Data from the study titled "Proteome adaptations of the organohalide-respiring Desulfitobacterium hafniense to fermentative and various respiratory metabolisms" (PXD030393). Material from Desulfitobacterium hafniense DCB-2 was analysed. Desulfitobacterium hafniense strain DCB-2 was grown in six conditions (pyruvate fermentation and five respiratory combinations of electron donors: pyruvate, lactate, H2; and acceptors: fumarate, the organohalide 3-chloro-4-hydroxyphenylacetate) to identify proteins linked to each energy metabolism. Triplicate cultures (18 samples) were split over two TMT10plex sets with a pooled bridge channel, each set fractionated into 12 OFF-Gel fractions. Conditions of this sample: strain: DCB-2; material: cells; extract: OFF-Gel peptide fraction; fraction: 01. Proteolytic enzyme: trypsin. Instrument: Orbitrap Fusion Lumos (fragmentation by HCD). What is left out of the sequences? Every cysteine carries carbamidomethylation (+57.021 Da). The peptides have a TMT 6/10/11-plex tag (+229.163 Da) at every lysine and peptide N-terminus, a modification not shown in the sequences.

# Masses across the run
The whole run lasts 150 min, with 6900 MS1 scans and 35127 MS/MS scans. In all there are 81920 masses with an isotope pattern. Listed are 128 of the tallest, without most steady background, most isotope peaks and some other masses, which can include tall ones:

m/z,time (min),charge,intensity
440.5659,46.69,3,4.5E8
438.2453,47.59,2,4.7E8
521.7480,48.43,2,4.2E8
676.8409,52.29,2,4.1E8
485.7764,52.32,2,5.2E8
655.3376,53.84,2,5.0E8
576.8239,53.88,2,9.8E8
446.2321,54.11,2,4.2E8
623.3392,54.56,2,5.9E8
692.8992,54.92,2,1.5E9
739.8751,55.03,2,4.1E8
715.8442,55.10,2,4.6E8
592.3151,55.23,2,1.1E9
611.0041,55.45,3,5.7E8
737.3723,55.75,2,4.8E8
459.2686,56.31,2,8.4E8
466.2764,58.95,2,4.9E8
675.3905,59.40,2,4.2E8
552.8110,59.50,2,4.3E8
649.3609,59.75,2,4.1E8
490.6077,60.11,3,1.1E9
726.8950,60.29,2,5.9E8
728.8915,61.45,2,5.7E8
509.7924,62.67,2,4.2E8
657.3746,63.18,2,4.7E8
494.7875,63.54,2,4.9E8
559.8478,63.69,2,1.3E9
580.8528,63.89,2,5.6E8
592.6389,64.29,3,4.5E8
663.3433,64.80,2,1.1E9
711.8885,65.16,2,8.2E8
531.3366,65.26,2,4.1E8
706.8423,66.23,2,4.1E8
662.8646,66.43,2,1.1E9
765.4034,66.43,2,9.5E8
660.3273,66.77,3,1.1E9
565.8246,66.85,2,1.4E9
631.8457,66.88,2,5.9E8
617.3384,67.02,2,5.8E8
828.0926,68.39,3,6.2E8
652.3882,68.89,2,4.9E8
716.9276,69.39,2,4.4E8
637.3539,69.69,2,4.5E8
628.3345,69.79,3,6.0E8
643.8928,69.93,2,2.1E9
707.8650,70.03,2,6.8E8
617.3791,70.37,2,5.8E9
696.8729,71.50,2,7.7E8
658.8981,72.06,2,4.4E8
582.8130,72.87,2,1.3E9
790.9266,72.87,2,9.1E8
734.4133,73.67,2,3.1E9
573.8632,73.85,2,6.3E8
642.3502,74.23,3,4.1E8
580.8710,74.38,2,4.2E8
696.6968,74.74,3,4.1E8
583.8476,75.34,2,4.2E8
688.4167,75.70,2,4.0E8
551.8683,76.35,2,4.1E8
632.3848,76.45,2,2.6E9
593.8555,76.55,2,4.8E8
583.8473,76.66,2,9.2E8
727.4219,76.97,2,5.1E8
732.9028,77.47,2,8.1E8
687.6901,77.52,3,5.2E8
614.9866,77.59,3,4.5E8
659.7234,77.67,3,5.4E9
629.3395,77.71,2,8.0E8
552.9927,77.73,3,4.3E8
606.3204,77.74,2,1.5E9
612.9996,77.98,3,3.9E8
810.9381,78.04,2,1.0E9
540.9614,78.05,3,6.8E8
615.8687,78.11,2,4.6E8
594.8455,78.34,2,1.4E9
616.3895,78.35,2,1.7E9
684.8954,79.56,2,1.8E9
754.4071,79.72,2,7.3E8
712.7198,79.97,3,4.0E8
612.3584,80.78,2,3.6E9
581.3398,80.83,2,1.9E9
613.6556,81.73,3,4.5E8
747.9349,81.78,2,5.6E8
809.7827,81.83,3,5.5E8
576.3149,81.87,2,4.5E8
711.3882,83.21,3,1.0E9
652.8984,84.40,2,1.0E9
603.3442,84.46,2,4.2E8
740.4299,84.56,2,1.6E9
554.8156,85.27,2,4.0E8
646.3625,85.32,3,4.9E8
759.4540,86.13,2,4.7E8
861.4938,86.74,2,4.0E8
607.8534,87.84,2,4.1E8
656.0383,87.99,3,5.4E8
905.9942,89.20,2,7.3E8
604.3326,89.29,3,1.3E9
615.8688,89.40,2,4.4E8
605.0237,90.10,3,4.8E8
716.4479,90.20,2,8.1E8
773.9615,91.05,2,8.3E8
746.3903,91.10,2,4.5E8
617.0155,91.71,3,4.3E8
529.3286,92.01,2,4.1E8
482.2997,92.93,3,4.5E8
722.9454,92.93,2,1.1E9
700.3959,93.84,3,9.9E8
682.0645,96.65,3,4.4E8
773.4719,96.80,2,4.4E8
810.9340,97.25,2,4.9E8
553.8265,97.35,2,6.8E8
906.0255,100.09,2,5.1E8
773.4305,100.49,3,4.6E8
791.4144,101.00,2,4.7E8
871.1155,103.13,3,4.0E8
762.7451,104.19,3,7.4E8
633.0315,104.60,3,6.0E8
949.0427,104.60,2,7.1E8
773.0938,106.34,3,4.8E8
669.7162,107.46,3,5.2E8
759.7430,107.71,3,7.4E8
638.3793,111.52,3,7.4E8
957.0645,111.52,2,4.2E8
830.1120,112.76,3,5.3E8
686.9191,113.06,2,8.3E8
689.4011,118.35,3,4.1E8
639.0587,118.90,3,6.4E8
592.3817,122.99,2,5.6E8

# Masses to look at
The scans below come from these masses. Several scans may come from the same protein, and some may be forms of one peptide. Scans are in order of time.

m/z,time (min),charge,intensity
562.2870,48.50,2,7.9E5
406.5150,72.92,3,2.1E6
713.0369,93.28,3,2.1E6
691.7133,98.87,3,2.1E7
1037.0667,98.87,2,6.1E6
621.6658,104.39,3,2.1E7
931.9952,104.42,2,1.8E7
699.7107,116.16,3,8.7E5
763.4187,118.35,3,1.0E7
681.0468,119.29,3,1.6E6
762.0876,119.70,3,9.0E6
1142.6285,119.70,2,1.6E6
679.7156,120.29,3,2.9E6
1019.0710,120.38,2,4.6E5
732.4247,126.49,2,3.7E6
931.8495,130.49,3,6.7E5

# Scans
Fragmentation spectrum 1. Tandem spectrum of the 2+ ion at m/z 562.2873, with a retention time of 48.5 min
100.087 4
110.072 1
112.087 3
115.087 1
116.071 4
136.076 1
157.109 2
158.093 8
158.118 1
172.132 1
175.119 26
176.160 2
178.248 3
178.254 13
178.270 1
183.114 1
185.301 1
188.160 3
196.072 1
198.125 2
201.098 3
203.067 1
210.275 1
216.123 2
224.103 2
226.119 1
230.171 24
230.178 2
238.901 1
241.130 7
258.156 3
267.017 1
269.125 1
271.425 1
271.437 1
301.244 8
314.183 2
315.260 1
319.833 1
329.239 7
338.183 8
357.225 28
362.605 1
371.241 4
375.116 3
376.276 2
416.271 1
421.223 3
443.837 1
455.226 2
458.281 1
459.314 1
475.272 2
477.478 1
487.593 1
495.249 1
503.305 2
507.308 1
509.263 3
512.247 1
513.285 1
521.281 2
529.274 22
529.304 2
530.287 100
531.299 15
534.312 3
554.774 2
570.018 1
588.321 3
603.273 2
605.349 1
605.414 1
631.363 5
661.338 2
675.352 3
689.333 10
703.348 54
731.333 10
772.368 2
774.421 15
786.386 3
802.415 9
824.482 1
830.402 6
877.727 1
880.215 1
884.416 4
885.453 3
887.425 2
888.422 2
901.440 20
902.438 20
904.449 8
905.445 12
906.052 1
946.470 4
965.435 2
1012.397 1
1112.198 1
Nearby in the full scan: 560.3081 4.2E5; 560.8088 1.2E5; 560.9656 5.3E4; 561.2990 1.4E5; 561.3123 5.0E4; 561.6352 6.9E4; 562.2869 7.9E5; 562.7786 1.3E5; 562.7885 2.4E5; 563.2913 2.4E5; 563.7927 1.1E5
Likeliest peptide: VSDGDVM[+15.9949]R [confident]
Protein: Drug resistance transporter, EmrB/QacA subfamily (Dhaf_1686, B8FPR8)
Interpreted peaks: imm R-NH3 at 112.087; y1-H2O at 157.109; y1-NH3 at 158.093; y1 at 175.119; whole tag at 230.171; y2-CH4SO at 258.156; a1 at 301.244; b1 at 329.239; y3-CH4SO at 357.225; internal-SDGD at 375.116; b2 at 416.271; y3 at 421.223; a3 at 503.305; b3-H2O at 513.285; y5-CH4SO at 529.274; precursor-CH4SO++ at 530.287; b3 at 531.299; b4 at 588.321; a5 at 675.352; b5 at 703.348; y7-CH4SO at 731.333; a6 at 774.421; b6 at 802.415; b7-CH4SO at 885.453

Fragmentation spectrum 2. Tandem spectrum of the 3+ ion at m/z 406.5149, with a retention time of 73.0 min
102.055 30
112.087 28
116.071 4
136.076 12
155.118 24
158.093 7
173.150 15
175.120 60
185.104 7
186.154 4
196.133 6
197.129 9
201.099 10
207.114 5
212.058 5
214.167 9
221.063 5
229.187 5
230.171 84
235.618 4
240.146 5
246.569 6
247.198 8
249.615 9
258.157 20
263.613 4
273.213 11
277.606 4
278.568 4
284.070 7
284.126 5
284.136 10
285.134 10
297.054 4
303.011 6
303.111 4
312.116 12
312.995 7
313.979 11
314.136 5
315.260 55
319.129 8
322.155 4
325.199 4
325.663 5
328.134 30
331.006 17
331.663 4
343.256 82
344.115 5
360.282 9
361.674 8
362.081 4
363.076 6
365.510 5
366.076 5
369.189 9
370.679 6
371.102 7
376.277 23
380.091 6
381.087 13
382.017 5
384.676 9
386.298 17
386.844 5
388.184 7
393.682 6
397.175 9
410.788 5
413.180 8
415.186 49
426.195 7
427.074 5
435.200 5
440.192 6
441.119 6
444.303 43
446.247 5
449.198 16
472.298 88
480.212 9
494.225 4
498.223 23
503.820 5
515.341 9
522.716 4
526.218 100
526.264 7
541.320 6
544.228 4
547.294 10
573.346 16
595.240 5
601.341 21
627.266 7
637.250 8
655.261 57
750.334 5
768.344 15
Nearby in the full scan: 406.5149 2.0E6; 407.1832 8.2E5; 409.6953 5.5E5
Likeliest peptide: no confident match

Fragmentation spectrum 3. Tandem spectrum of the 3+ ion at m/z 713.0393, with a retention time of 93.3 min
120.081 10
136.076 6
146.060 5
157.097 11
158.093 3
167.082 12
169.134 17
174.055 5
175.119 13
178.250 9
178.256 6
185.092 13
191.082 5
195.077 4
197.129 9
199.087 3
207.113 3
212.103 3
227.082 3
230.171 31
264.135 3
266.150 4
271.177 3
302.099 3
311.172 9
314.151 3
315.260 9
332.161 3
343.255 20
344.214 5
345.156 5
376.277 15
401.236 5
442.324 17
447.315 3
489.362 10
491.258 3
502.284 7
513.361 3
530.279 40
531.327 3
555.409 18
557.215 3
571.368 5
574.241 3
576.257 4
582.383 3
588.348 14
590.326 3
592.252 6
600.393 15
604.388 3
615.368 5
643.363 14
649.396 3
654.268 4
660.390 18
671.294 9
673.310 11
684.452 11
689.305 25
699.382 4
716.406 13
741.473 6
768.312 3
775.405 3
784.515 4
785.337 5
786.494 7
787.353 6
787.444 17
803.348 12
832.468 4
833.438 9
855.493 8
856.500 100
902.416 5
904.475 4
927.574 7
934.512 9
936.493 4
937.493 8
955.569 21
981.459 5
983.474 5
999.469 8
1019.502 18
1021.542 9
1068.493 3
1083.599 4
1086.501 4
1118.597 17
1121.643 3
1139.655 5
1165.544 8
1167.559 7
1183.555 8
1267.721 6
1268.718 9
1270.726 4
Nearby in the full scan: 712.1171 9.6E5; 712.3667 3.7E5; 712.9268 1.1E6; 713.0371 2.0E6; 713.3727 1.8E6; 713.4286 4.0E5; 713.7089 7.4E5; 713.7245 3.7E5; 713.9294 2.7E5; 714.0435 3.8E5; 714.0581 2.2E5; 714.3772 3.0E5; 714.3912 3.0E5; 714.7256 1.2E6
Likeliest peptide: NGEIW[+3.9949]ADPSFAQGSGVIR [probable]
Protein: Molybdopterin molybdenumtransferase (Dhaf_4098, B8FTL5)
Interpreted peaks: imm F at 120.081; y1-NH3 at 158.093; y1 at 175.119; whole tag at 230.171; y2-NH3 at 271.177; internal-PSF-H2O at 314.151; internal-PSF at 332.161; b1 at 344.214; b2 at 401.236; a3 at 502.284; b3 at 530.279; y5 at 531.327; y6 at 588.348; a4 at 615.368; b4 at 643.363; y7-NH3 at 699.382; y7 at 716.406; y8 at 787.444; b5 at 833.438; b6 at 904.475; y9 at 934.512; b7 at 1019.502; y10 at 1021.542; y11 at 1118.597

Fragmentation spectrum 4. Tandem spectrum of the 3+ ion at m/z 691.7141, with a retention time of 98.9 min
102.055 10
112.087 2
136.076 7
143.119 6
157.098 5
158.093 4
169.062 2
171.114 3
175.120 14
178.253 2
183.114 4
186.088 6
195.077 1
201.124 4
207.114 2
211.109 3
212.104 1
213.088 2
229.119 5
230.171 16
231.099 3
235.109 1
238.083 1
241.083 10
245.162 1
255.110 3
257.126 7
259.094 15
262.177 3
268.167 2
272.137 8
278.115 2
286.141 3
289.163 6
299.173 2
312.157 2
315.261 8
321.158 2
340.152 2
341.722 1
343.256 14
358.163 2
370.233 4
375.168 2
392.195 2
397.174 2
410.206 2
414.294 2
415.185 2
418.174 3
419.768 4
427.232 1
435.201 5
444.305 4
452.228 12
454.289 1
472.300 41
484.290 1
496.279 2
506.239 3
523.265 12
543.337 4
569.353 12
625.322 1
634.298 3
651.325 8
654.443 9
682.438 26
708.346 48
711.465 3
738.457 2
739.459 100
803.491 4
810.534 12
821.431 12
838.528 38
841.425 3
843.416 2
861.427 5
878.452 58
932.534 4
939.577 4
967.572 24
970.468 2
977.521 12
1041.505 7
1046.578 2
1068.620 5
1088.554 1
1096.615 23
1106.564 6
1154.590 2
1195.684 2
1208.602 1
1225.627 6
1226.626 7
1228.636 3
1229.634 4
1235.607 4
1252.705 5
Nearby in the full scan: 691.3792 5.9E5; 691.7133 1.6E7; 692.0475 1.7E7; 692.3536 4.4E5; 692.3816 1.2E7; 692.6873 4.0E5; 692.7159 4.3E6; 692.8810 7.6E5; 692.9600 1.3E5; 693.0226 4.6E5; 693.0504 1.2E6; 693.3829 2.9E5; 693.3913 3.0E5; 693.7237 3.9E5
Likeliest peptide: IEPLGVEEVGLGQAYNR [confident]
Protein: Molybdopterin molybdenumtransferase (Dhaf_4098, B8FTL5)
Interpreted peaks: imm E at 102.055; imm R-NH3 at 112.087; imm Y at 136.076; internal-LG-CO at 143.119; internal-GV at 157.098; y1-NH3 at 158.093; internal-LG at 171.114; y1 at 175.120; internal-GQ at 186.088; internal-VE-CO at 201.124; internal-AY-CO at 207.114; internal-VE-H2O at 211.109; internal-VE at 229.119; whole tag at 230.171; internal-EE-CO at 231.099; internal-AY at 235.109; internal-EE-H2O at 241.083; internal-GQA at 257.126; internal-EE at 259.094; internal-PLG at 268.167; y2-NH3 at 272.137; internal-YN at 278.115; internal-GVE at 286.141; y2 at 289.163; internal-LGQ at 299.173; a1 at 315.261; internal-VEE-H2O at 340.152; b1 at 343.256; internal-VEE at 358.163; internal-GVEE at 415.185; y3-NH3 at 435.201; a2 at 444.305; y3 at 452.228; b2-H2O at 454.289; b2 at 472.300; internal-PLGVE at 496.279; y4-NH3 at 506.239; y4 at 523.265; b3 at 569.353; internal-PLGVEE at 625.322; y5-NH3 at 634.298; y5 at 651.325; a4 at 654.443; b4 at 682.438; y6 at 708.346; a5 at 711.465; b5 at 739.459; a6 at 810.534; y7 at 821.431; b6 at 838.528; y8-NH3 at 861.427; y8 at 878.452; a7 at 939.577; b7 at 967.572; y9 at 977.521; a8 at 1068.620; y10-H2O at 1088.554; b8 at 1096.615; y10 at 1106.564; b9 at 1195.684; y11 at 1235.607; b10 at 1252.705

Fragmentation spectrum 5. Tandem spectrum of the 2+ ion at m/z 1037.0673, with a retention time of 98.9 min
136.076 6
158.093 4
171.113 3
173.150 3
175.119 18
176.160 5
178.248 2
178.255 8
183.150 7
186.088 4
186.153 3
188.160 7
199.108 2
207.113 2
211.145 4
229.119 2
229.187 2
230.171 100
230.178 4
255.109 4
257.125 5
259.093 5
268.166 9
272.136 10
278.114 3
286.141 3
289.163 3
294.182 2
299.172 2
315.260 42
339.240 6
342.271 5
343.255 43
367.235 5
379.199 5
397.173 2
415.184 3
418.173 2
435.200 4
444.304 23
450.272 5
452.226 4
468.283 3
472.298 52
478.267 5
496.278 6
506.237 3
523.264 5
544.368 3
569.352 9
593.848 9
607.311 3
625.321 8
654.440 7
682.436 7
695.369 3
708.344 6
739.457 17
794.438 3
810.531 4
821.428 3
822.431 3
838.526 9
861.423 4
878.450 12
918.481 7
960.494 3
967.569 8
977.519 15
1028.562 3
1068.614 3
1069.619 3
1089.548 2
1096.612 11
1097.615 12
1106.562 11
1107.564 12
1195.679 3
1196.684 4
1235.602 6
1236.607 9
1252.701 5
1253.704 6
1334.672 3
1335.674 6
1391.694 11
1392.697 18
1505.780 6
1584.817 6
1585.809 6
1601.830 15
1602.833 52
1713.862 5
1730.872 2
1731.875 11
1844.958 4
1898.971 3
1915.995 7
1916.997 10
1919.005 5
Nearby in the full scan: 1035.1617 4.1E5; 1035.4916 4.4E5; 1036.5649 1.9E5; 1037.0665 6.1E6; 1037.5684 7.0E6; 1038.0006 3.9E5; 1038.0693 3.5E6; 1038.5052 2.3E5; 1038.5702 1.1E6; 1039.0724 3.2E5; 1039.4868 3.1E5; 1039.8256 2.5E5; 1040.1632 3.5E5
Same neutral mass as scan 4, in a different charge state and at about the same time. Recurring here: scan 4's y3, y4, y6, y7, y8, y9, y10 and y11.
Likeliest peptide: IEPLGVEEVGLGQAYNR [confident]
Protein: Molybdopterin molybdenumtransferase (Dhaf_4098, B8FTL5)
Interpreted peaks: imm Y at 136.076; y1-NH3 at 158.093; internal-LG at 171.113; y1 at 175.119; internal-PL-CO at 183.150; internal-GQ at 186.088; internal-PL at 211.145; internal-VE at 229.119; whole tag at 230.171; internal-GQA at 257.125; internal-EE at 259.093; internal-PLG at 268.166; y2-NH3 at 272.136; internal-YN at 278.114; internal-GVE at 286.141; y2 at 289.163; internal-LGQ at 299.172; a1 at 315.260; b1 at 343.255; internal-PLGV at 367.235; internal-GVEE at 415.184; y3-NH3 at 435.200; a2 at 444.304; y3 at 452.226; b2 at 472.298; internal-PLGVE at 496.278; y4-NH3 at 506.237; y4 at 523.264; b3 at 569.352; internal-PLGVEE at 625.321; a4 at 654.440; b4 at 682.436; y6 at 708.344; b5 at 739.457; a6 at 810.531; y7 at 821.428; y7 isotope at 822.431; b6 at 838.526; y8-NH3 at 861.423; y8 at 878.450; y9-NH3 at 960.494; b7 at 967.569; y9 at 977.519; a8 at 1068.614; a8 isotope at 1069.619; b8 at 1096.612; b8 isotope at 1097.615; y10 at 1106.562; y10 isotope at 1107.564; b9 at 1195.679; b9 isotope at 1196.684; y11 at 1235.602; y11 isotope at 1236.607; b10 at 1252.701; b10 isotope at 1253.704; y12 at 1334.672; y13 at 1391.694; y15-NH3 at 1584.817; y15-NH3 isotope at 1585.809; y15 at 1601.830; y16-NH3 at 1713.862; y16 at 1730.872

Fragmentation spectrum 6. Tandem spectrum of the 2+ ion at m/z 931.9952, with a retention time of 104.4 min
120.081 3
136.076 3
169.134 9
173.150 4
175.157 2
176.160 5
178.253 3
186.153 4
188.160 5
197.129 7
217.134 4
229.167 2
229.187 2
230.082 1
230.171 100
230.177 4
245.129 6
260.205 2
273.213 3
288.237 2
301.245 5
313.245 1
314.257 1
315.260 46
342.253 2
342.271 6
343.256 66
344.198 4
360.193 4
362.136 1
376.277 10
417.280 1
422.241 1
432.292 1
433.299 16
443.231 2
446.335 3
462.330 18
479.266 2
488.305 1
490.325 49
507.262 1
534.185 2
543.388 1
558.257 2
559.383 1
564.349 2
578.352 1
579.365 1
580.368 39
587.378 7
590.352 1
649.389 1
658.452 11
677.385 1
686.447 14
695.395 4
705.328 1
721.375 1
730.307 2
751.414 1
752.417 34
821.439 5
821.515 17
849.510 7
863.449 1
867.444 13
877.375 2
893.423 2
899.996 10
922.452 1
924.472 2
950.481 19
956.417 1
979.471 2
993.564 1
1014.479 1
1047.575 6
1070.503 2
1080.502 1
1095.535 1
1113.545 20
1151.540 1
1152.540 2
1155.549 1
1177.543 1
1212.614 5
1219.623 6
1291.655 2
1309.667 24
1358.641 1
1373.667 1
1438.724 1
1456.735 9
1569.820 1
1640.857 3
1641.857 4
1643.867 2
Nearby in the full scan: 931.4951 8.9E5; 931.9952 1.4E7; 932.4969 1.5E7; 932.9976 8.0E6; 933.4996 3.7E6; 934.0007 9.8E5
Likeliest peptide: IFPVYM[+15.9949]DGDFGK [confident]
Protein: Molybdopterin molybdenumtransferase (Dhaf_4098, B8FTL5)
Interpreted peaks: imm F at 120.081; imm Y at 136.076; internal-PV-CO at 169.134; internal-PV at 197.129; internal-FP-CO at 217.134; whole tag at 230.171; internal-FP at 245.129; a1 at 315.260; b1 at 343.256; internal-FPV at 344.198; internal-PVY at 360.193; y1 at 376.277; y2 at 433.299; a2 at 462.330; b2 at 490.325; internal-FPVY at 507.262; a3 at 559.383; y3 at 580.368; b3 at 587.378; a4 at 658.452; y4-H2O at 677.385; b4 at 686.447; y4 at 695.395; y5 at 752.417; a5 at 821.515; b5 at 849.510; y6 at 867.444; precursor-CH4SO++ at 899.996; y7-CH4SO at 950.481; y7 at 1014.479; b7-CH4SO at 1047.575; y8-CH4SO at 1113.545; y8 at 1177.543; y9-CH4SO at 1212.614; b9-CH4SO at 1219.623; y10-CH4SO at 1309.667; y10 at 1373.667; y11-CH4SO at 1456.735

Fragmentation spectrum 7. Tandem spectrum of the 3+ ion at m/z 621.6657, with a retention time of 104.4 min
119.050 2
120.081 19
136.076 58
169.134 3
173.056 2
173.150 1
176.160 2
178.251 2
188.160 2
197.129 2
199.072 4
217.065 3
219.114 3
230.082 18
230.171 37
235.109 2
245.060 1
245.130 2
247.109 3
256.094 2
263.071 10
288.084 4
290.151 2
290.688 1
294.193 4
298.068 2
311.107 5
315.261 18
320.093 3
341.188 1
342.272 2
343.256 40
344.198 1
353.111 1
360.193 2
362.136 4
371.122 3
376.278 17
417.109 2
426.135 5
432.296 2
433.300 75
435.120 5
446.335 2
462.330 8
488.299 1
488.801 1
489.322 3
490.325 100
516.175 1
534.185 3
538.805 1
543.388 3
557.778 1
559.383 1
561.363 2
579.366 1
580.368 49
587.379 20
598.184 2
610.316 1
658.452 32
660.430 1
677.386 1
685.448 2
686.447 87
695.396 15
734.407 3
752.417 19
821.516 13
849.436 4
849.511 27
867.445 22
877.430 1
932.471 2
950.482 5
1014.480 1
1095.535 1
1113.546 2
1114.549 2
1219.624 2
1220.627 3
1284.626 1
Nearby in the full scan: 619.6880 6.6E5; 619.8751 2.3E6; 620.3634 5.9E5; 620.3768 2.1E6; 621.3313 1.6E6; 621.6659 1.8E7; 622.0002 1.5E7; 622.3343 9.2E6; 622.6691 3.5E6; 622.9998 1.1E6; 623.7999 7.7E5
The same neutral mass as scan 6, at another charge and at about the same time. The peaks in common include that scan's b5, y1, y2, y3, y4, y5, y6 and y7.
Likeliest peptide: IFPVYM[+15.9949]DGDFGK [confident]
Protein: Molybdopterin molybdenumtransferase (Dhaf_4098, B8FTL5)
Interpreted peaks: imm F at 120.081; imm Y at 136.076; internal-PV-CO at 169.134; internal-DG at 173.056; internal-PV at 197.129; whole tag at 230.171; internal-FP at 245.130; internal-M[+15.9949]D at 263.071; internal-DGD at 288.084; y3++ at 290.688; internal-YM[+15.9949] at 311.107; a1 at 315.261; internal-M[+15.9949]DG at 320.093; b1 at 343.256; internal-FPV at 344.198; internal-PVY at 360.193; y1 at 376.278; internal-YM[+15.9949]D at 426.135; y2 at 433.300; internal-M[+15.9949]DGD at 435.120; a2 at 462.330; b2 at 490.325; a3 at 559.383; y3 at 580.368; b3 at 587.379; a4 at 658.452; y4-H2O at 677.386; b4 at 686.447; y4 at 695.396; y5-H2O at 734.407; y5 at 752.417; a5 at 821.516; y6-H2O at 849.436; b5 at 849.511; y6 at 867.445; y7-CH4SO at 950.482; y7 at 1014.480; y8-CH4SO at 1113.546; y8-CH4SO isotope at 1114.549; b9-CH4SO at 1219.624; b9-CH4SO isotope at 1220.627

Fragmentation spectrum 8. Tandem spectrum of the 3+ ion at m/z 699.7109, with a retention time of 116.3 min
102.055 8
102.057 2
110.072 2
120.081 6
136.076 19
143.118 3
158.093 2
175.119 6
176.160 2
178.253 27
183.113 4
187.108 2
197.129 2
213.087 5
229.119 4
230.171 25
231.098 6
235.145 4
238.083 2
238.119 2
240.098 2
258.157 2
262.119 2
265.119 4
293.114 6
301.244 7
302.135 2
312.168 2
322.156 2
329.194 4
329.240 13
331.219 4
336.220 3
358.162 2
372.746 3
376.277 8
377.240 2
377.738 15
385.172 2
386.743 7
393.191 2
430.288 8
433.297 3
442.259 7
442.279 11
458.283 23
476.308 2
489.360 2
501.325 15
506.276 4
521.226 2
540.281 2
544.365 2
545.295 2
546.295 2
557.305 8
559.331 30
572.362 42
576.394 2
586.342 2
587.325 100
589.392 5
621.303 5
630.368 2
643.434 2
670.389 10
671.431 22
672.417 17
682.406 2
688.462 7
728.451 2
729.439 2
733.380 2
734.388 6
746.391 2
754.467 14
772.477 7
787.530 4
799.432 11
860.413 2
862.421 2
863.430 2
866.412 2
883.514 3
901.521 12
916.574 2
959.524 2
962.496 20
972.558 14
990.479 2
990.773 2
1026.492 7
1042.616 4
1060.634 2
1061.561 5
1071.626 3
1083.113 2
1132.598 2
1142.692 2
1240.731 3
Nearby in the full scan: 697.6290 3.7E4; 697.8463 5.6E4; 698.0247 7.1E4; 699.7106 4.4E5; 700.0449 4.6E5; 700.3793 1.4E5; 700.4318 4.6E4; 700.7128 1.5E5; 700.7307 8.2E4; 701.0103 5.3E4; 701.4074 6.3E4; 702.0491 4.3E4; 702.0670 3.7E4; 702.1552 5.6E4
Likeliest peptide: TVAAVTEAVYELDIAM[+15.9949]R [confident]
Protein: Drug resistance transporter, EmrB/QacA subfamily (Dhaf_1686, B8FPR8)
Interpreted peaks: imm E at 102.055; imm Y at 136.076; y1-NH3 at 158.093; y1 at 175.119; whole tag at 230.171; y2-CH4SO at 258.157; internal-TEA at 302.135; y2 at 322.156; y3-CH4SO at 329.194; b1 at 331.219; internal-ELD at 358.162; y3 at 393.191; b2 at 430.288; y4-CH4SO at 442.279; b3 at 501.325; y4 at 506.276; internal-YELD at 521.226; a4 at 544.365; y5-CH4SO at 557.305; b4 at 572.362; y5 at 621.303; a5 at 643.434; y6-CH4SO at 670.389; b5 at 671.431; y6 at 734.388; b6-H2O at 754.467; b6 at 772.477; y7-CH4SO at 799.432; y7 at 863.430; b7-H2O at 883.514; b7 at 901.521; y8-CH4SO at 962.496; b8 at 972.558; y8 at 1026.492; y9-CH4SO at 1061.561; b9 at 1071.626; y10-CH4SO at 1132.598

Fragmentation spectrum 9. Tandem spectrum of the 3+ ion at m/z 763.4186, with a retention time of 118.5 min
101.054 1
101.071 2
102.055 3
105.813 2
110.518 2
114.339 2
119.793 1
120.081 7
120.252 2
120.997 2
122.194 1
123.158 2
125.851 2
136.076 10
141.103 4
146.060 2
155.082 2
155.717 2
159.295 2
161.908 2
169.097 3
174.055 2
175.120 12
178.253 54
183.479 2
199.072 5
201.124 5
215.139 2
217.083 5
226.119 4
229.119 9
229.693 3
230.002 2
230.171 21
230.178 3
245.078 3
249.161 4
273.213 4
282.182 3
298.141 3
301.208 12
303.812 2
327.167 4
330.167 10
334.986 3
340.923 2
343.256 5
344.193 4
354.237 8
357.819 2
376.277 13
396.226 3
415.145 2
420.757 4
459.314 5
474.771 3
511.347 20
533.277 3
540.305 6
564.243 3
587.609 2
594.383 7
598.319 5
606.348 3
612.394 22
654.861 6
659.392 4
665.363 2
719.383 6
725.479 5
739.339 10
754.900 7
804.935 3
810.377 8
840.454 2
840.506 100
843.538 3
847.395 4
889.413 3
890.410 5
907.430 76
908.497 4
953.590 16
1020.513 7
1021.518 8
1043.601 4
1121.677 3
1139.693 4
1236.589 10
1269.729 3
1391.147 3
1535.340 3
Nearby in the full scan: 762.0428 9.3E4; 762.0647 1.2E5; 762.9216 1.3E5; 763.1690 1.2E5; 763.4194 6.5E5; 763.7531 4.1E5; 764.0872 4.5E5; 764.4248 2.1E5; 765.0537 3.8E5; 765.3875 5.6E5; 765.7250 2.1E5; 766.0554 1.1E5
Likeliest peptide: APLTLDIVSEIPAGTW[+3.9949]SER [probable]
Protein: Molybdopterin molybdenumtransferase (Dhaf_4098, B8FTL5)
Interpreted peaks: imm E at 102.055; internal-PA-CO at 141.103; internal-PA at 169.097; y1 at 175.120; internal-SE-H2O at 199.072; internal-LD-CO at 201.124; internal-LT at 215.139; internal-SE at 217.083; internal-PAG at 226.119; internal-LD at 229.119; whole tag at 230.171; a1 at 273.213; internal-IPA at 282.182; b1 at 301.208; internal-PAGT at 327.167; internal-TLD at 330.167; b3 at 511.347; internal-PLTLD at 540.305; y4-NH3 at 564.243; b4-H2O at 594.383; b4 at 612.394; b5 at 725.479; y6 at 739.339; y7 at 810.377; b6 at 840.506; y8-H2O at 889.413; y8-NH3 at 890.410; y8 at 907.430; b7 at 953.590; y9 at 1020.513; y9 isotope at 1021.518; b9-H2O at 1121.677; b9 at 1139.693; y11 at 1236.589

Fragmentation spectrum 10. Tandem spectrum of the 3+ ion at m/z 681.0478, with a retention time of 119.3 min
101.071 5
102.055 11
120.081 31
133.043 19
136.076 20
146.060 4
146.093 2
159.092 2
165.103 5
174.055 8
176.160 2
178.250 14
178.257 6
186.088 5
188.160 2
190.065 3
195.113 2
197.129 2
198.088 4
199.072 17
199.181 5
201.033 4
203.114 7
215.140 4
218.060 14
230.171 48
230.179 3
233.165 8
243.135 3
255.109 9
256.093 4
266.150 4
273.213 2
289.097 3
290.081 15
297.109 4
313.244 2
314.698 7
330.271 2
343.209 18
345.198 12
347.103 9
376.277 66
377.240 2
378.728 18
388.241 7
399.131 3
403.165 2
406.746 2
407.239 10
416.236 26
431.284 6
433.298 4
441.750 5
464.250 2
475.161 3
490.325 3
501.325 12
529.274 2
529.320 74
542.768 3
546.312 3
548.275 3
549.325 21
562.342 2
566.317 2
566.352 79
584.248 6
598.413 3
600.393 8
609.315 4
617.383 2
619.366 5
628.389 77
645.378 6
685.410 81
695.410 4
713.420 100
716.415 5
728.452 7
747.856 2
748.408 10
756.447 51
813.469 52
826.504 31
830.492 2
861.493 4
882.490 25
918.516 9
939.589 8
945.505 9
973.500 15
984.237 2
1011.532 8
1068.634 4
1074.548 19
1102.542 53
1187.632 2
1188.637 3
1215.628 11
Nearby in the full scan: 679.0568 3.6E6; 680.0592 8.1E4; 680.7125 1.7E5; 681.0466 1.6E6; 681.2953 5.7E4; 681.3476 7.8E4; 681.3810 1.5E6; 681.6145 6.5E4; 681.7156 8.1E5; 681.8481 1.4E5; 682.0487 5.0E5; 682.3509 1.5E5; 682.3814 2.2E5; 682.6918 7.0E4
Likeliest peptide: DALVGAGCELLFW[+3.9949]K [probable]
Protein: Molybdopterin molybdenumtransferase (Dhaf_4098, B8FTL5)
Interpreted peaks: imm E at 102.055; imm F at 120.081; imm C(cam) at 133.043; imm W at 159.092; internal-GAG at 186.088; internal-GC-CO at 190.065; internal-EL-CO at 215.140; internal-GC at 218.060; whole tag at 230.171; internal-EL at 243.135; internal-AGC at 289.097; internal-CE at 290.081; b1 at 345.198; internal-GCE at 347.103; y1 at 376.277; a2 at 388.241; internal-CEL at 403.165; b2 at 416.236; a3 at 501.325; b3 at 529.320; y2-NH3 at 549.325; y13+++ at 566.317; y2 at 566.352; a4 at 600.393; b4 at 628.389; b5 at 685.410; y3-H2O at 695.410; y3 at 713.420; a6 at 728.452; b6 at 756.447; b7 at 813.469; y4 at 826.504; y5 at 939.589; a8 at 945.505; b8 at 973.500; y6 at 1068.634; a9 at 1074.548; b9 at 1102.542; a10 at 1187.632; a10 isotope at 1188.637; b10 at 1215.628

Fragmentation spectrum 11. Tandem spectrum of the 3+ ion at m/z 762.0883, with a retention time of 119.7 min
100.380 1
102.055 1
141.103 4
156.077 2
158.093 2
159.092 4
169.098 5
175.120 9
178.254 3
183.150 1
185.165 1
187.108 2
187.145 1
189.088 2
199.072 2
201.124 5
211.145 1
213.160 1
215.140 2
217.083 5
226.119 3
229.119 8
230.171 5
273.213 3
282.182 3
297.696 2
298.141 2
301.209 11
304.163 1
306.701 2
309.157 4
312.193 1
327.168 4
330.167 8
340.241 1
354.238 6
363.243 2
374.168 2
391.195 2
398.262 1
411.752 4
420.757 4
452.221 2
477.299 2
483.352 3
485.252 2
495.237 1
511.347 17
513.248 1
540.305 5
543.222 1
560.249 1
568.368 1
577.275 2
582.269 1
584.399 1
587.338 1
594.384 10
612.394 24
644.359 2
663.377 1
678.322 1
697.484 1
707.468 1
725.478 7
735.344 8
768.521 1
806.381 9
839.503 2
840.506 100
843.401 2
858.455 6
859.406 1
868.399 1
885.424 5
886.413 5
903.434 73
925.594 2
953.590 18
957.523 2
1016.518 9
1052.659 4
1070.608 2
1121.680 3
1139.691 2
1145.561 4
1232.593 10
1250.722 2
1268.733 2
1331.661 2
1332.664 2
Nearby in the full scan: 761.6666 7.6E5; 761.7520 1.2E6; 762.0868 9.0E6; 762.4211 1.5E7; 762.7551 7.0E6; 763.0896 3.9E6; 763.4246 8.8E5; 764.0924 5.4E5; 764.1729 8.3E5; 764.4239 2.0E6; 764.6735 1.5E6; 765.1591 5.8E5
Against scan 9, this peptide measures about 3.99 Da lighter. Recurring here: that scan's b1, b3, b4, b5, b6, b7, b9 and y1. Moved by the same mass: scan 9's y6 to 735.344, y7 to 806.381, y8 to 903.434, y9 to 1016.518, y11 to 1232.593.
Likeliest peptide: APLTLDIVSEIPAGTWSER [confident]
Protein: Molybdopterin molybdenumtransferase (Dhaf_4098, B8FTL5)
Interpreted peaks: imm E at 102.055; internal-PA-CO at 141.103; y1-NH3 at 158.093; imm W at 159.092; internal-PA at 169.098; y1 at 175.120; internal-PL-CO at 183.150; internal-IV-CO at 185.165; internal-VS at 187.108; internal-LT-CO at 187.145; internal-SE-CO at 189.088; internal-SE-H2O at 199.072; internal-LD-CO at 201.124; internal-PL at 211.145; internal-IV at 213.160; internal-LT at 215.140; internal-SE at 217.083; internal-PAG at 226.119; internal-LD at 229.119; whole tag at 230.171; a1 at 273.213; internal-IPA at 282.182; b1 at 301.209; y2 at 304.163; internal-PLT at 312.193; internal-PAGT at 327.168; internal-TLD at 330.167; y3-NH3 at 374.168; y3 at 391.195; b2 at 398.262; y8++ at 452.221; a3 at 483.352; b3 at 511.347; internal-PAGTW at 513.248; internal-PLTLD at 540.305; y4-NH3 at 560.249; y4 at 577.275; a4 at 584.399; b4-H2O at 594.384; b4 at 612.394; y5 at 678.322; a5 at 697.484; b5-H2O at 707.468; b5 at 725.478; y6 at 735.344; y7 at 806.381; b6 at 840.506; y8-H2O at 885.424; y8-NH3 at 886.413; y8 at 903.434; a7 at 925.594; b7 at 953.590; y9 at 1016.518; b8 at 1052.659; b9-H2O at 1121.680; b9 at 1139.691; y10 at 1145.561; y11 at 1232.593; b10-H2O at 1250.722; b10 at 1268.733; y12 at 1331.661; y12 isotope at 1332.664

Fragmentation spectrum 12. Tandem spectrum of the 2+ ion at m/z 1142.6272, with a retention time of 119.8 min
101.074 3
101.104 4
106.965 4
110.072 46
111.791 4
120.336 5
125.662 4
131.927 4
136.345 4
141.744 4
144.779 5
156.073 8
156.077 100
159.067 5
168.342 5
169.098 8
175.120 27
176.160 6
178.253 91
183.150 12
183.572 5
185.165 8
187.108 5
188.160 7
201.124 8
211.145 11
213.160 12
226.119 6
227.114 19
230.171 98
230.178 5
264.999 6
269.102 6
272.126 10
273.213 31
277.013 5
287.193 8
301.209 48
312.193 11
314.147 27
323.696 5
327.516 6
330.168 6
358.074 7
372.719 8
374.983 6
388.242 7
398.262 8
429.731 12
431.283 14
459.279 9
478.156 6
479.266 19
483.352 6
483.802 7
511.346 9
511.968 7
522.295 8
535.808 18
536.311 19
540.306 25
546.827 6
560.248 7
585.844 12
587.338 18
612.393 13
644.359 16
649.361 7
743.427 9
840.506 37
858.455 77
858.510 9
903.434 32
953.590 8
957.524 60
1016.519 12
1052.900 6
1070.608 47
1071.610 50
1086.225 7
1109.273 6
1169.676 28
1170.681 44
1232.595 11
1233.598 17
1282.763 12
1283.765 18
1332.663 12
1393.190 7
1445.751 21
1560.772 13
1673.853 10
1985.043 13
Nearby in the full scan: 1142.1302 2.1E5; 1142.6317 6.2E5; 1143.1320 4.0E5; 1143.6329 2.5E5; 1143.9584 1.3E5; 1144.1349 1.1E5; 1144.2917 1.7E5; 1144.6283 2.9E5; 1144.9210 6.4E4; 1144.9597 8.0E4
The same neutral mass as scan 11, at another charge and at about the same time. The peaks in common include that scan's b3, b4, b6, b7, y1, y8, y9 and y11.
Likeliest peptide: APLTLDIVSEIPAGTWSER [confident]
Protein: Molybdopterin molybdenumtransferase (Dhaf_4098, B8FTL5)
Interpreted peaks: y1 at 175.120; whole tag at 230.171; a1 at 273.213; b1 at 301.209; b2 at 398.262; a3 at 483.352; b3 at 511.346; y4-NH3 at 560.248; b4 at 612.393; b6 at 840.506; y8 at 903.434; b7 at 953.590; y9 at 1016.519; y11 at 1232.595

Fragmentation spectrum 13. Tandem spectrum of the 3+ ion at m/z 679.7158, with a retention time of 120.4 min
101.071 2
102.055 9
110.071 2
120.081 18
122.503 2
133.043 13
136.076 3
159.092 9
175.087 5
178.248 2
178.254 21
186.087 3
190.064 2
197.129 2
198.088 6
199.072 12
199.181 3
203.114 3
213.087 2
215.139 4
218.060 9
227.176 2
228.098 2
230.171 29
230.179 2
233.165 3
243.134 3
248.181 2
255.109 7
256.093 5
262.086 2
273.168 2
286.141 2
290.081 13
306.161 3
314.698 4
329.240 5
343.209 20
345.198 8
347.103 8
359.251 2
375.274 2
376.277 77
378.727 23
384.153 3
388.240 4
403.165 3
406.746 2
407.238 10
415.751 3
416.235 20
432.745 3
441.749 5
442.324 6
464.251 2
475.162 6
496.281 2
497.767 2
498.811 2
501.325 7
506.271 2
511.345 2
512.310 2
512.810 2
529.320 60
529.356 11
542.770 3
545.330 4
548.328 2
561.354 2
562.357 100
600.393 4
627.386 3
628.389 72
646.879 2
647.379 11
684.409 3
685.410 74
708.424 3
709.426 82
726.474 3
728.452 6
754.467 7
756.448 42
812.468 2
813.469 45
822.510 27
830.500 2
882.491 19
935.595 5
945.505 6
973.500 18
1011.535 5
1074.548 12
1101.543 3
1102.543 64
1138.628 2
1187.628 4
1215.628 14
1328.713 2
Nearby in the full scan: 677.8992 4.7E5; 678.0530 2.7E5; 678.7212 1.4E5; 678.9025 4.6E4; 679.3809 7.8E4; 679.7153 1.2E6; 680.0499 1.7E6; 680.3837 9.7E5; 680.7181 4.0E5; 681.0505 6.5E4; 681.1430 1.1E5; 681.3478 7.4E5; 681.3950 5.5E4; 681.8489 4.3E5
Relative to scan 10, the neutral mass is about 4.00 Da lighter. The peaks in common include scan 10's b4, b5, b6, b7, b8, b9, b10 and y1. Shifted by that mass: scan 10's y2 to 562.357, y3 to 709.426, y4 to 822.510, y5 to 935.595.
Likeliest peptide: DALVGAGCELLFWK [confident]
Protein: Molybdopterin molybdenumtransferase (Dhaf_4098, B8FTL5)
Interpreted peaks: imm E at 102.055; imm F at 120.081; imm C(cam) at 133.043; imm W at 159.092; internal-GAG at 186.087; internal-GC-CO at 190.064; internal-LL-CO at 199.181; internal-EL-CO at 215.139; internal-GC at 218.060; internal-LL at 227.176; whole tag at 230.171; internal-EL at 243.134; internal-CE-CO at 262.086; y2-NH3++ at 273.168; internal-CE at 290.081; b1 at 345.198; internal-GCE at 347.103; y1-NH3 at 359.251; y1 at 376.277; a2 at 388.240; internal-CEL at 403.165; b2 at 416.235; a3 at 501.325; b3 at 529.320; y2-NH3 at 545.330; y2 at 562.357; a4 at 600.393; b4 at 628.389; b5 at 685.410; y3 at 709.426; a6 at 728.452; b6 at 756.448; b7 at 813.469; y4 at 822.510; y5 at 935.595; a8 at 945.505; b8 at 973.500; a9 at 1074.548; b9 at 1102.543; a10 at 1187.628; b10 at 1215.628; b11 at 1328.713

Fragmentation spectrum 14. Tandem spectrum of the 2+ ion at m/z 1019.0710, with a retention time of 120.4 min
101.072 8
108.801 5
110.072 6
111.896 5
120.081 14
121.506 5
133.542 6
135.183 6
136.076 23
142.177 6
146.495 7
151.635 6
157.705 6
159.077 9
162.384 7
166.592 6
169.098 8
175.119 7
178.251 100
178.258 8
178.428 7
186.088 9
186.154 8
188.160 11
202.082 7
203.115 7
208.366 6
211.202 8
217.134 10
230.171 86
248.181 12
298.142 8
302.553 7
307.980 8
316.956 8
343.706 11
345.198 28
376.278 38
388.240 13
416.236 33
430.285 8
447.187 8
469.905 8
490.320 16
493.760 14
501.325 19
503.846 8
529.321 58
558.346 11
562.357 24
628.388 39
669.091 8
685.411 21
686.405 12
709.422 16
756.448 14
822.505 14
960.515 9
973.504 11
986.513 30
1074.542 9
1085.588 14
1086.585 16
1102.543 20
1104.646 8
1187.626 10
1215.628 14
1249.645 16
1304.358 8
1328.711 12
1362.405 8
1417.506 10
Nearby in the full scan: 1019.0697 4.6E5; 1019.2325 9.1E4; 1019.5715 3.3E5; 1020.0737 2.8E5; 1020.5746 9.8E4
The same neutral mass as scan 13, in a different charge state and at about the same time. Recurring here: scan 13's b8, b9, b10, b11, y1, y2, y3 and y4.
Likeliest peptide: DALVGAGCELLFWK [confident]
Protein: Molybdopterin molybdenumtransferase (Dhaf_4098, B8FTL5)
Interpreted peaks: imm F at 120.081; internal-GAG at 186.088; whole tag at 230.171; b1 at 345.198; y1 at 376.278; a2 at 388.240; b2 at 416.236; a3 at 501.325; b3 at 529.321; y2 at 562.357; b4 at 628.388; b5 at 685.411; y3 at 709.422; b6 at 756.448; y4 at 822.505; b8 at 973.504; a9 at 1074.542; b9 at 1102.543; a10 at 1187.626; b10 at 1215.628; b11 at 1328.711
Likely co-fragmented peptide: SLQQANDVYVFGLQGVVSDTLVNK/3 at m/z 1018.23, with b2 at 430.285; y2 at 490.320; b3 at 558.346; b4 at 686.405; b7 at 986.513; b8 at 1085.588; y8 at 1104.646

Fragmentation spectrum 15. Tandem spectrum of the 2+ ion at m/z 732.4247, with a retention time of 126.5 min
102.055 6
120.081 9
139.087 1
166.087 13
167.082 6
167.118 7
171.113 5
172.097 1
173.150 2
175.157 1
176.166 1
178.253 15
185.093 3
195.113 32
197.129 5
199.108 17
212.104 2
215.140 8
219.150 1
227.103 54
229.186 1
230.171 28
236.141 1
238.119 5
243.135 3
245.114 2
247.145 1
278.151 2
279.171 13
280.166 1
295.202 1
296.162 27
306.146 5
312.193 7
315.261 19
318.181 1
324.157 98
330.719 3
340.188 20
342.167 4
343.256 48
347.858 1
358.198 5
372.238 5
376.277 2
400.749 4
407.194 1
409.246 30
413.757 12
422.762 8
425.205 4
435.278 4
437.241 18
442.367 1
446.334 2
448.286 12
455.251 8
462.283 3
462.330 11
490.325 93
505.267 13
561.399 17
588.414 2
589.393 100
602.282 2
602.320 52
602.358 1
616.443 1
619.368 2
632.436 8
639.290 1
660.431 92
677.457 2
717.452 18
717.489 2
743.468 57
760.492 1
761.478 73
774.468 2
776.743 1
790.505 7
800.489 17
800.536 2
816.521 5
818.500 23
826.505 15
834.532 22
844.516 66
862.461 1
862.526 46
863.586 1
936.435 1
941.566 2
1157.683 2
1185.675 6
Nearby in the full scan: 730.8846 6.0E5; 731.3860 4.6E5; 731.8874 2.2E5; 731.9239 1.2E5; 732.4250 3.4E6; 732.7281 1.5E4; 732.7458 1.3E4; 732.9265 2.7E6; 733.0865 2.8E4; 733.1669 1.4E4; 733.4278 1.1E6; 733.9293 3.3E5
Likeliest peptide: LFVATTPPEIF [confident]
Protein: Transcriptional regulator, XRE family (Dhaf_1035, B8FZM1)
Interpreted peaks: imm E at 102.055; imm F at 120.081; y1 at 166.087; internal-PP-CO at 167.118; internal-VA at 171.113; internal-PP at 195.113; internal-TP at 199.108; internal-EI-CO at 215.140; internal-FV-CO at 219.150; internal-PE at 227.103; whole tag at 230.171; internal-EI at 243.135; internal-FV at 247.145; internal-TPP-H2O at 278.151; y2 at 279.171; internal-TPP at 296.162; internal-PPE-H2O at 306.146; a1 at 315.261; internal-FVA at 318.181; internal-PPE at 324.157; internal-PEI at 340.188; b1 at 343.256; internal-TPPE at 425.205; internal-PPEI at 437.241; a2 at 462.330; b2 at 490.325; y4 at 505.267; a3 at 561.399; b3 at 589.393; y5 at 602.320; a4 at 632.436; b4 at 660.431; b5-H2O at 743.468; b5 at 761.478; a6 at 834.532; b6-H2O at 844.516; b6 at 862.526; b7-H2O at 941.566; a9 at 1157.683; b9 at 1185.675

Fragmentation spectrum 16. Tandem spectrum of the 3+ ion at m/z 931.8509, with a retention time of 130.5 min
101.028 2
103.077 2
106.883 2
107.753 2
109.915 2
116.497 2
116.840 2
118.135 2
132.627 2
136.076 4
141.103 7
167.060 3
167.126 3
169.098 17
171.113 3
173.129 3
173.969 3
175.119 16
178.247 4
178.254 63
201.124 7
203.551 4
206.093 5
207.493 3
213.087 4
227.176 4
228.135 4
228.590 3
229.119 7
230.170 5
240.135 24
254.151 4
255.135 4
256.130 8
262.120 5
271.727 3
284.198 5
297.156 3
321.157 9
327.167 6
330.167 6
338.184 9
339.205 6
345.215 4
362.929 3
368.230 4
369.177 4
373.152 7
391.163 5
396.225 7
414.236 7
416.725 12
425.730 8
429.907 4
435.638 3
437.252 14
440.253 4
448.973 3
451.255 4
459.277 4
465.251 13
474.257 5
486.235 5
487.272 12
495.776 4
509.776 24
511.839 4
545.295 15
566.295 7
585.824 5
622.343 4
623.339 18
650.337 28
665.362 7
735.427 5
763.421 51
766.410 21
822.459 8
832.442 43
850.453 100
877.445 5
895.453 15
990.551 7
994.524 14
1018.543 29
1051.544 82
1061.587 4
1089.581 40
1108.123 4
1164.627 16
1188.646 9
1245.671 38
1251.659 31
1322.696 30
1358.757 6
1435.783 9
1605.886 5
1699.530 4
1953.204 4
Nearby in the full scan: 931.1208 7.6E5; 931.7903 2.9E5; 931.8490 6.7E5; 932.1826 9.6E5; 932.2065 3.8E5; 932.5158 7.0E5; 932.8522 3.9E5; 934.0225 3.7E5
Likeliest peptide: AGEYLSPAAVGLLASLGVETVEVYR [confident]
Protein: Molybdopterin molybdenumtransferase (Dhaf_4098, B8FTL5)
Interpreted peaks: imm Y at 136.076; internal-PA-CO at 141.103; internal-PA at 169.098; internal-AV at 171.113; internal-LS-CO at 173.129; y1 at 175.119; internal-LS at 201.124; internal-LL at 227.176; internal-AVG at 228.135; internal-VE at 229.119; whole tag at 230.170; internal-PAA at 240.135; internal-SPA at 256.130; internal-GLL at 284.198; y2-NH3 at 321.157; internal-SPAA at 327.167; internal-VET at 330.167; y2 at 338.184; internal-PAAV at 339.205; internal-PAAVG at 396.225; y3 at 437.252; a3 at 459.277; b3 at 487.272; y4 at 566.295; a4 at 622.343; b4 at 650.337; y5 at 665.362; a5 at 735.427; b5 at 763.421; y6 at 766.410; a6 at 822.459; b6-H2O at 832.442; b6 at 850.453; y7-H2O at 877.445; y7 at 895.453; a8 at 990.551; y8 at 994.524; b8 at 1018.543; y9 at 1051.544; a9 at 1061.587; b9 at 1089.581; y10 at 1164.627; b10 at 1188.646; b11 at 1245.671; y11 at 1251.659; y12 at 1322.696; b12 at 1358.757; y13 at 1435.783; y15 at 1605.886

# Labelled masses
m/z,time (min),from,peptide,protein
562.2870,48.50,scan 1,VSDGDVM[+15.9949]R,"Drug resistance transporter, EmrB/QacA subfamily (B8FPR8)"
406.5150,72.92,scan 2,unlabelled,-
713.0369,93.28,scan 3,NGEIW[+3.9949]ADPSFAQGSGVIR,Molybdopterin molybdenumtransferase (B8FTL5)
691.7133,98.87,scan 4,IEPLGVEEVGLGQAYNR,Molybdopterin molybdenumtransferase (B8FTL5)
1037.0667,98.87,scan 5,IEPLGVEEVGLGQAYNR,Molybdopterin molybdenumtransferase (B8FTL5)
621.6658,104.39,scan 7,IFPVYM[+15.9949]DGDFGK,Molybdopterin molybdenumtransferase (B8FTL5)
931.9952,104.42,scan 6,IFPVYM[+15.9949]DGDFGK,Molybdopterin molybdenumtransferase (B8FTL5)
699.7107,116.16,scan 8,TVAAVTEAVYELDIAM[+15.9949]R,"Drug resistance transporter, EmrB/QacA subfamily (B8FPR8)"
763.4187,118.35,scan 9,APLTLDIVSEIPAGTW[+3.9949]SER,Molybdopterin molybdenumtransferase (B8FTL5)
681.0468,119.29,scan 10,DALVGAGCELLFW[+3.9949]K,Molybdopterin molybdenumtransferase (B8FTL5)
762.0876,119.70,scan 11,APLTLDIVSEIPAGTWSER,Molybdopterin molybdenumtransferase (B8FTL5)
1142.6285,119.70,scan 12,APLTLDIVSEIPAGTWSER,Molybdopterin molybdenumtransferase (B8FTL5)
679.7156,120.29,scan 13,DALVGAGCELLFWK,Molybdopterin molybdenumtransferase (B8FTL5)
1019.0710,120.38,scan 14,DALVGAGCELLFWK,Molybdopterin molybdenumtransferase (B8FTL5)
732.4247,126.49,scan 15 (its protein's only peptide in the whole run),LFVATTPPEIF,"Transcriptional regulator, XRE family (B8FZM1) (rests on one peptide)"
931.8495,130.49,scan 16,AGEYLSPAAVGLLASLGVETVEVYR,Molybdopterin molybdenumtransferase (B8FTL5)

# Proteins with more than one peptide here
- Scans 1 and 8: 2 peptides of Drug resistance transporter, EmrB/QacA subfamily (Dhaf_1686, B8FPR8). These scans cover residues 458-474 and 514-521 of its 620 residues.
- Scans 3, 4, 5, 6, 7, 9, 10, 11, 12, 13, 14 and 16: 6 peptides of Molybdopterin molybdenumtransferase (Dhaf_4098, B8FTL5). These scans cover residues 18-34, 67-85, 149-173, 259-272, 325-336 and 352-369 of its 404 residues.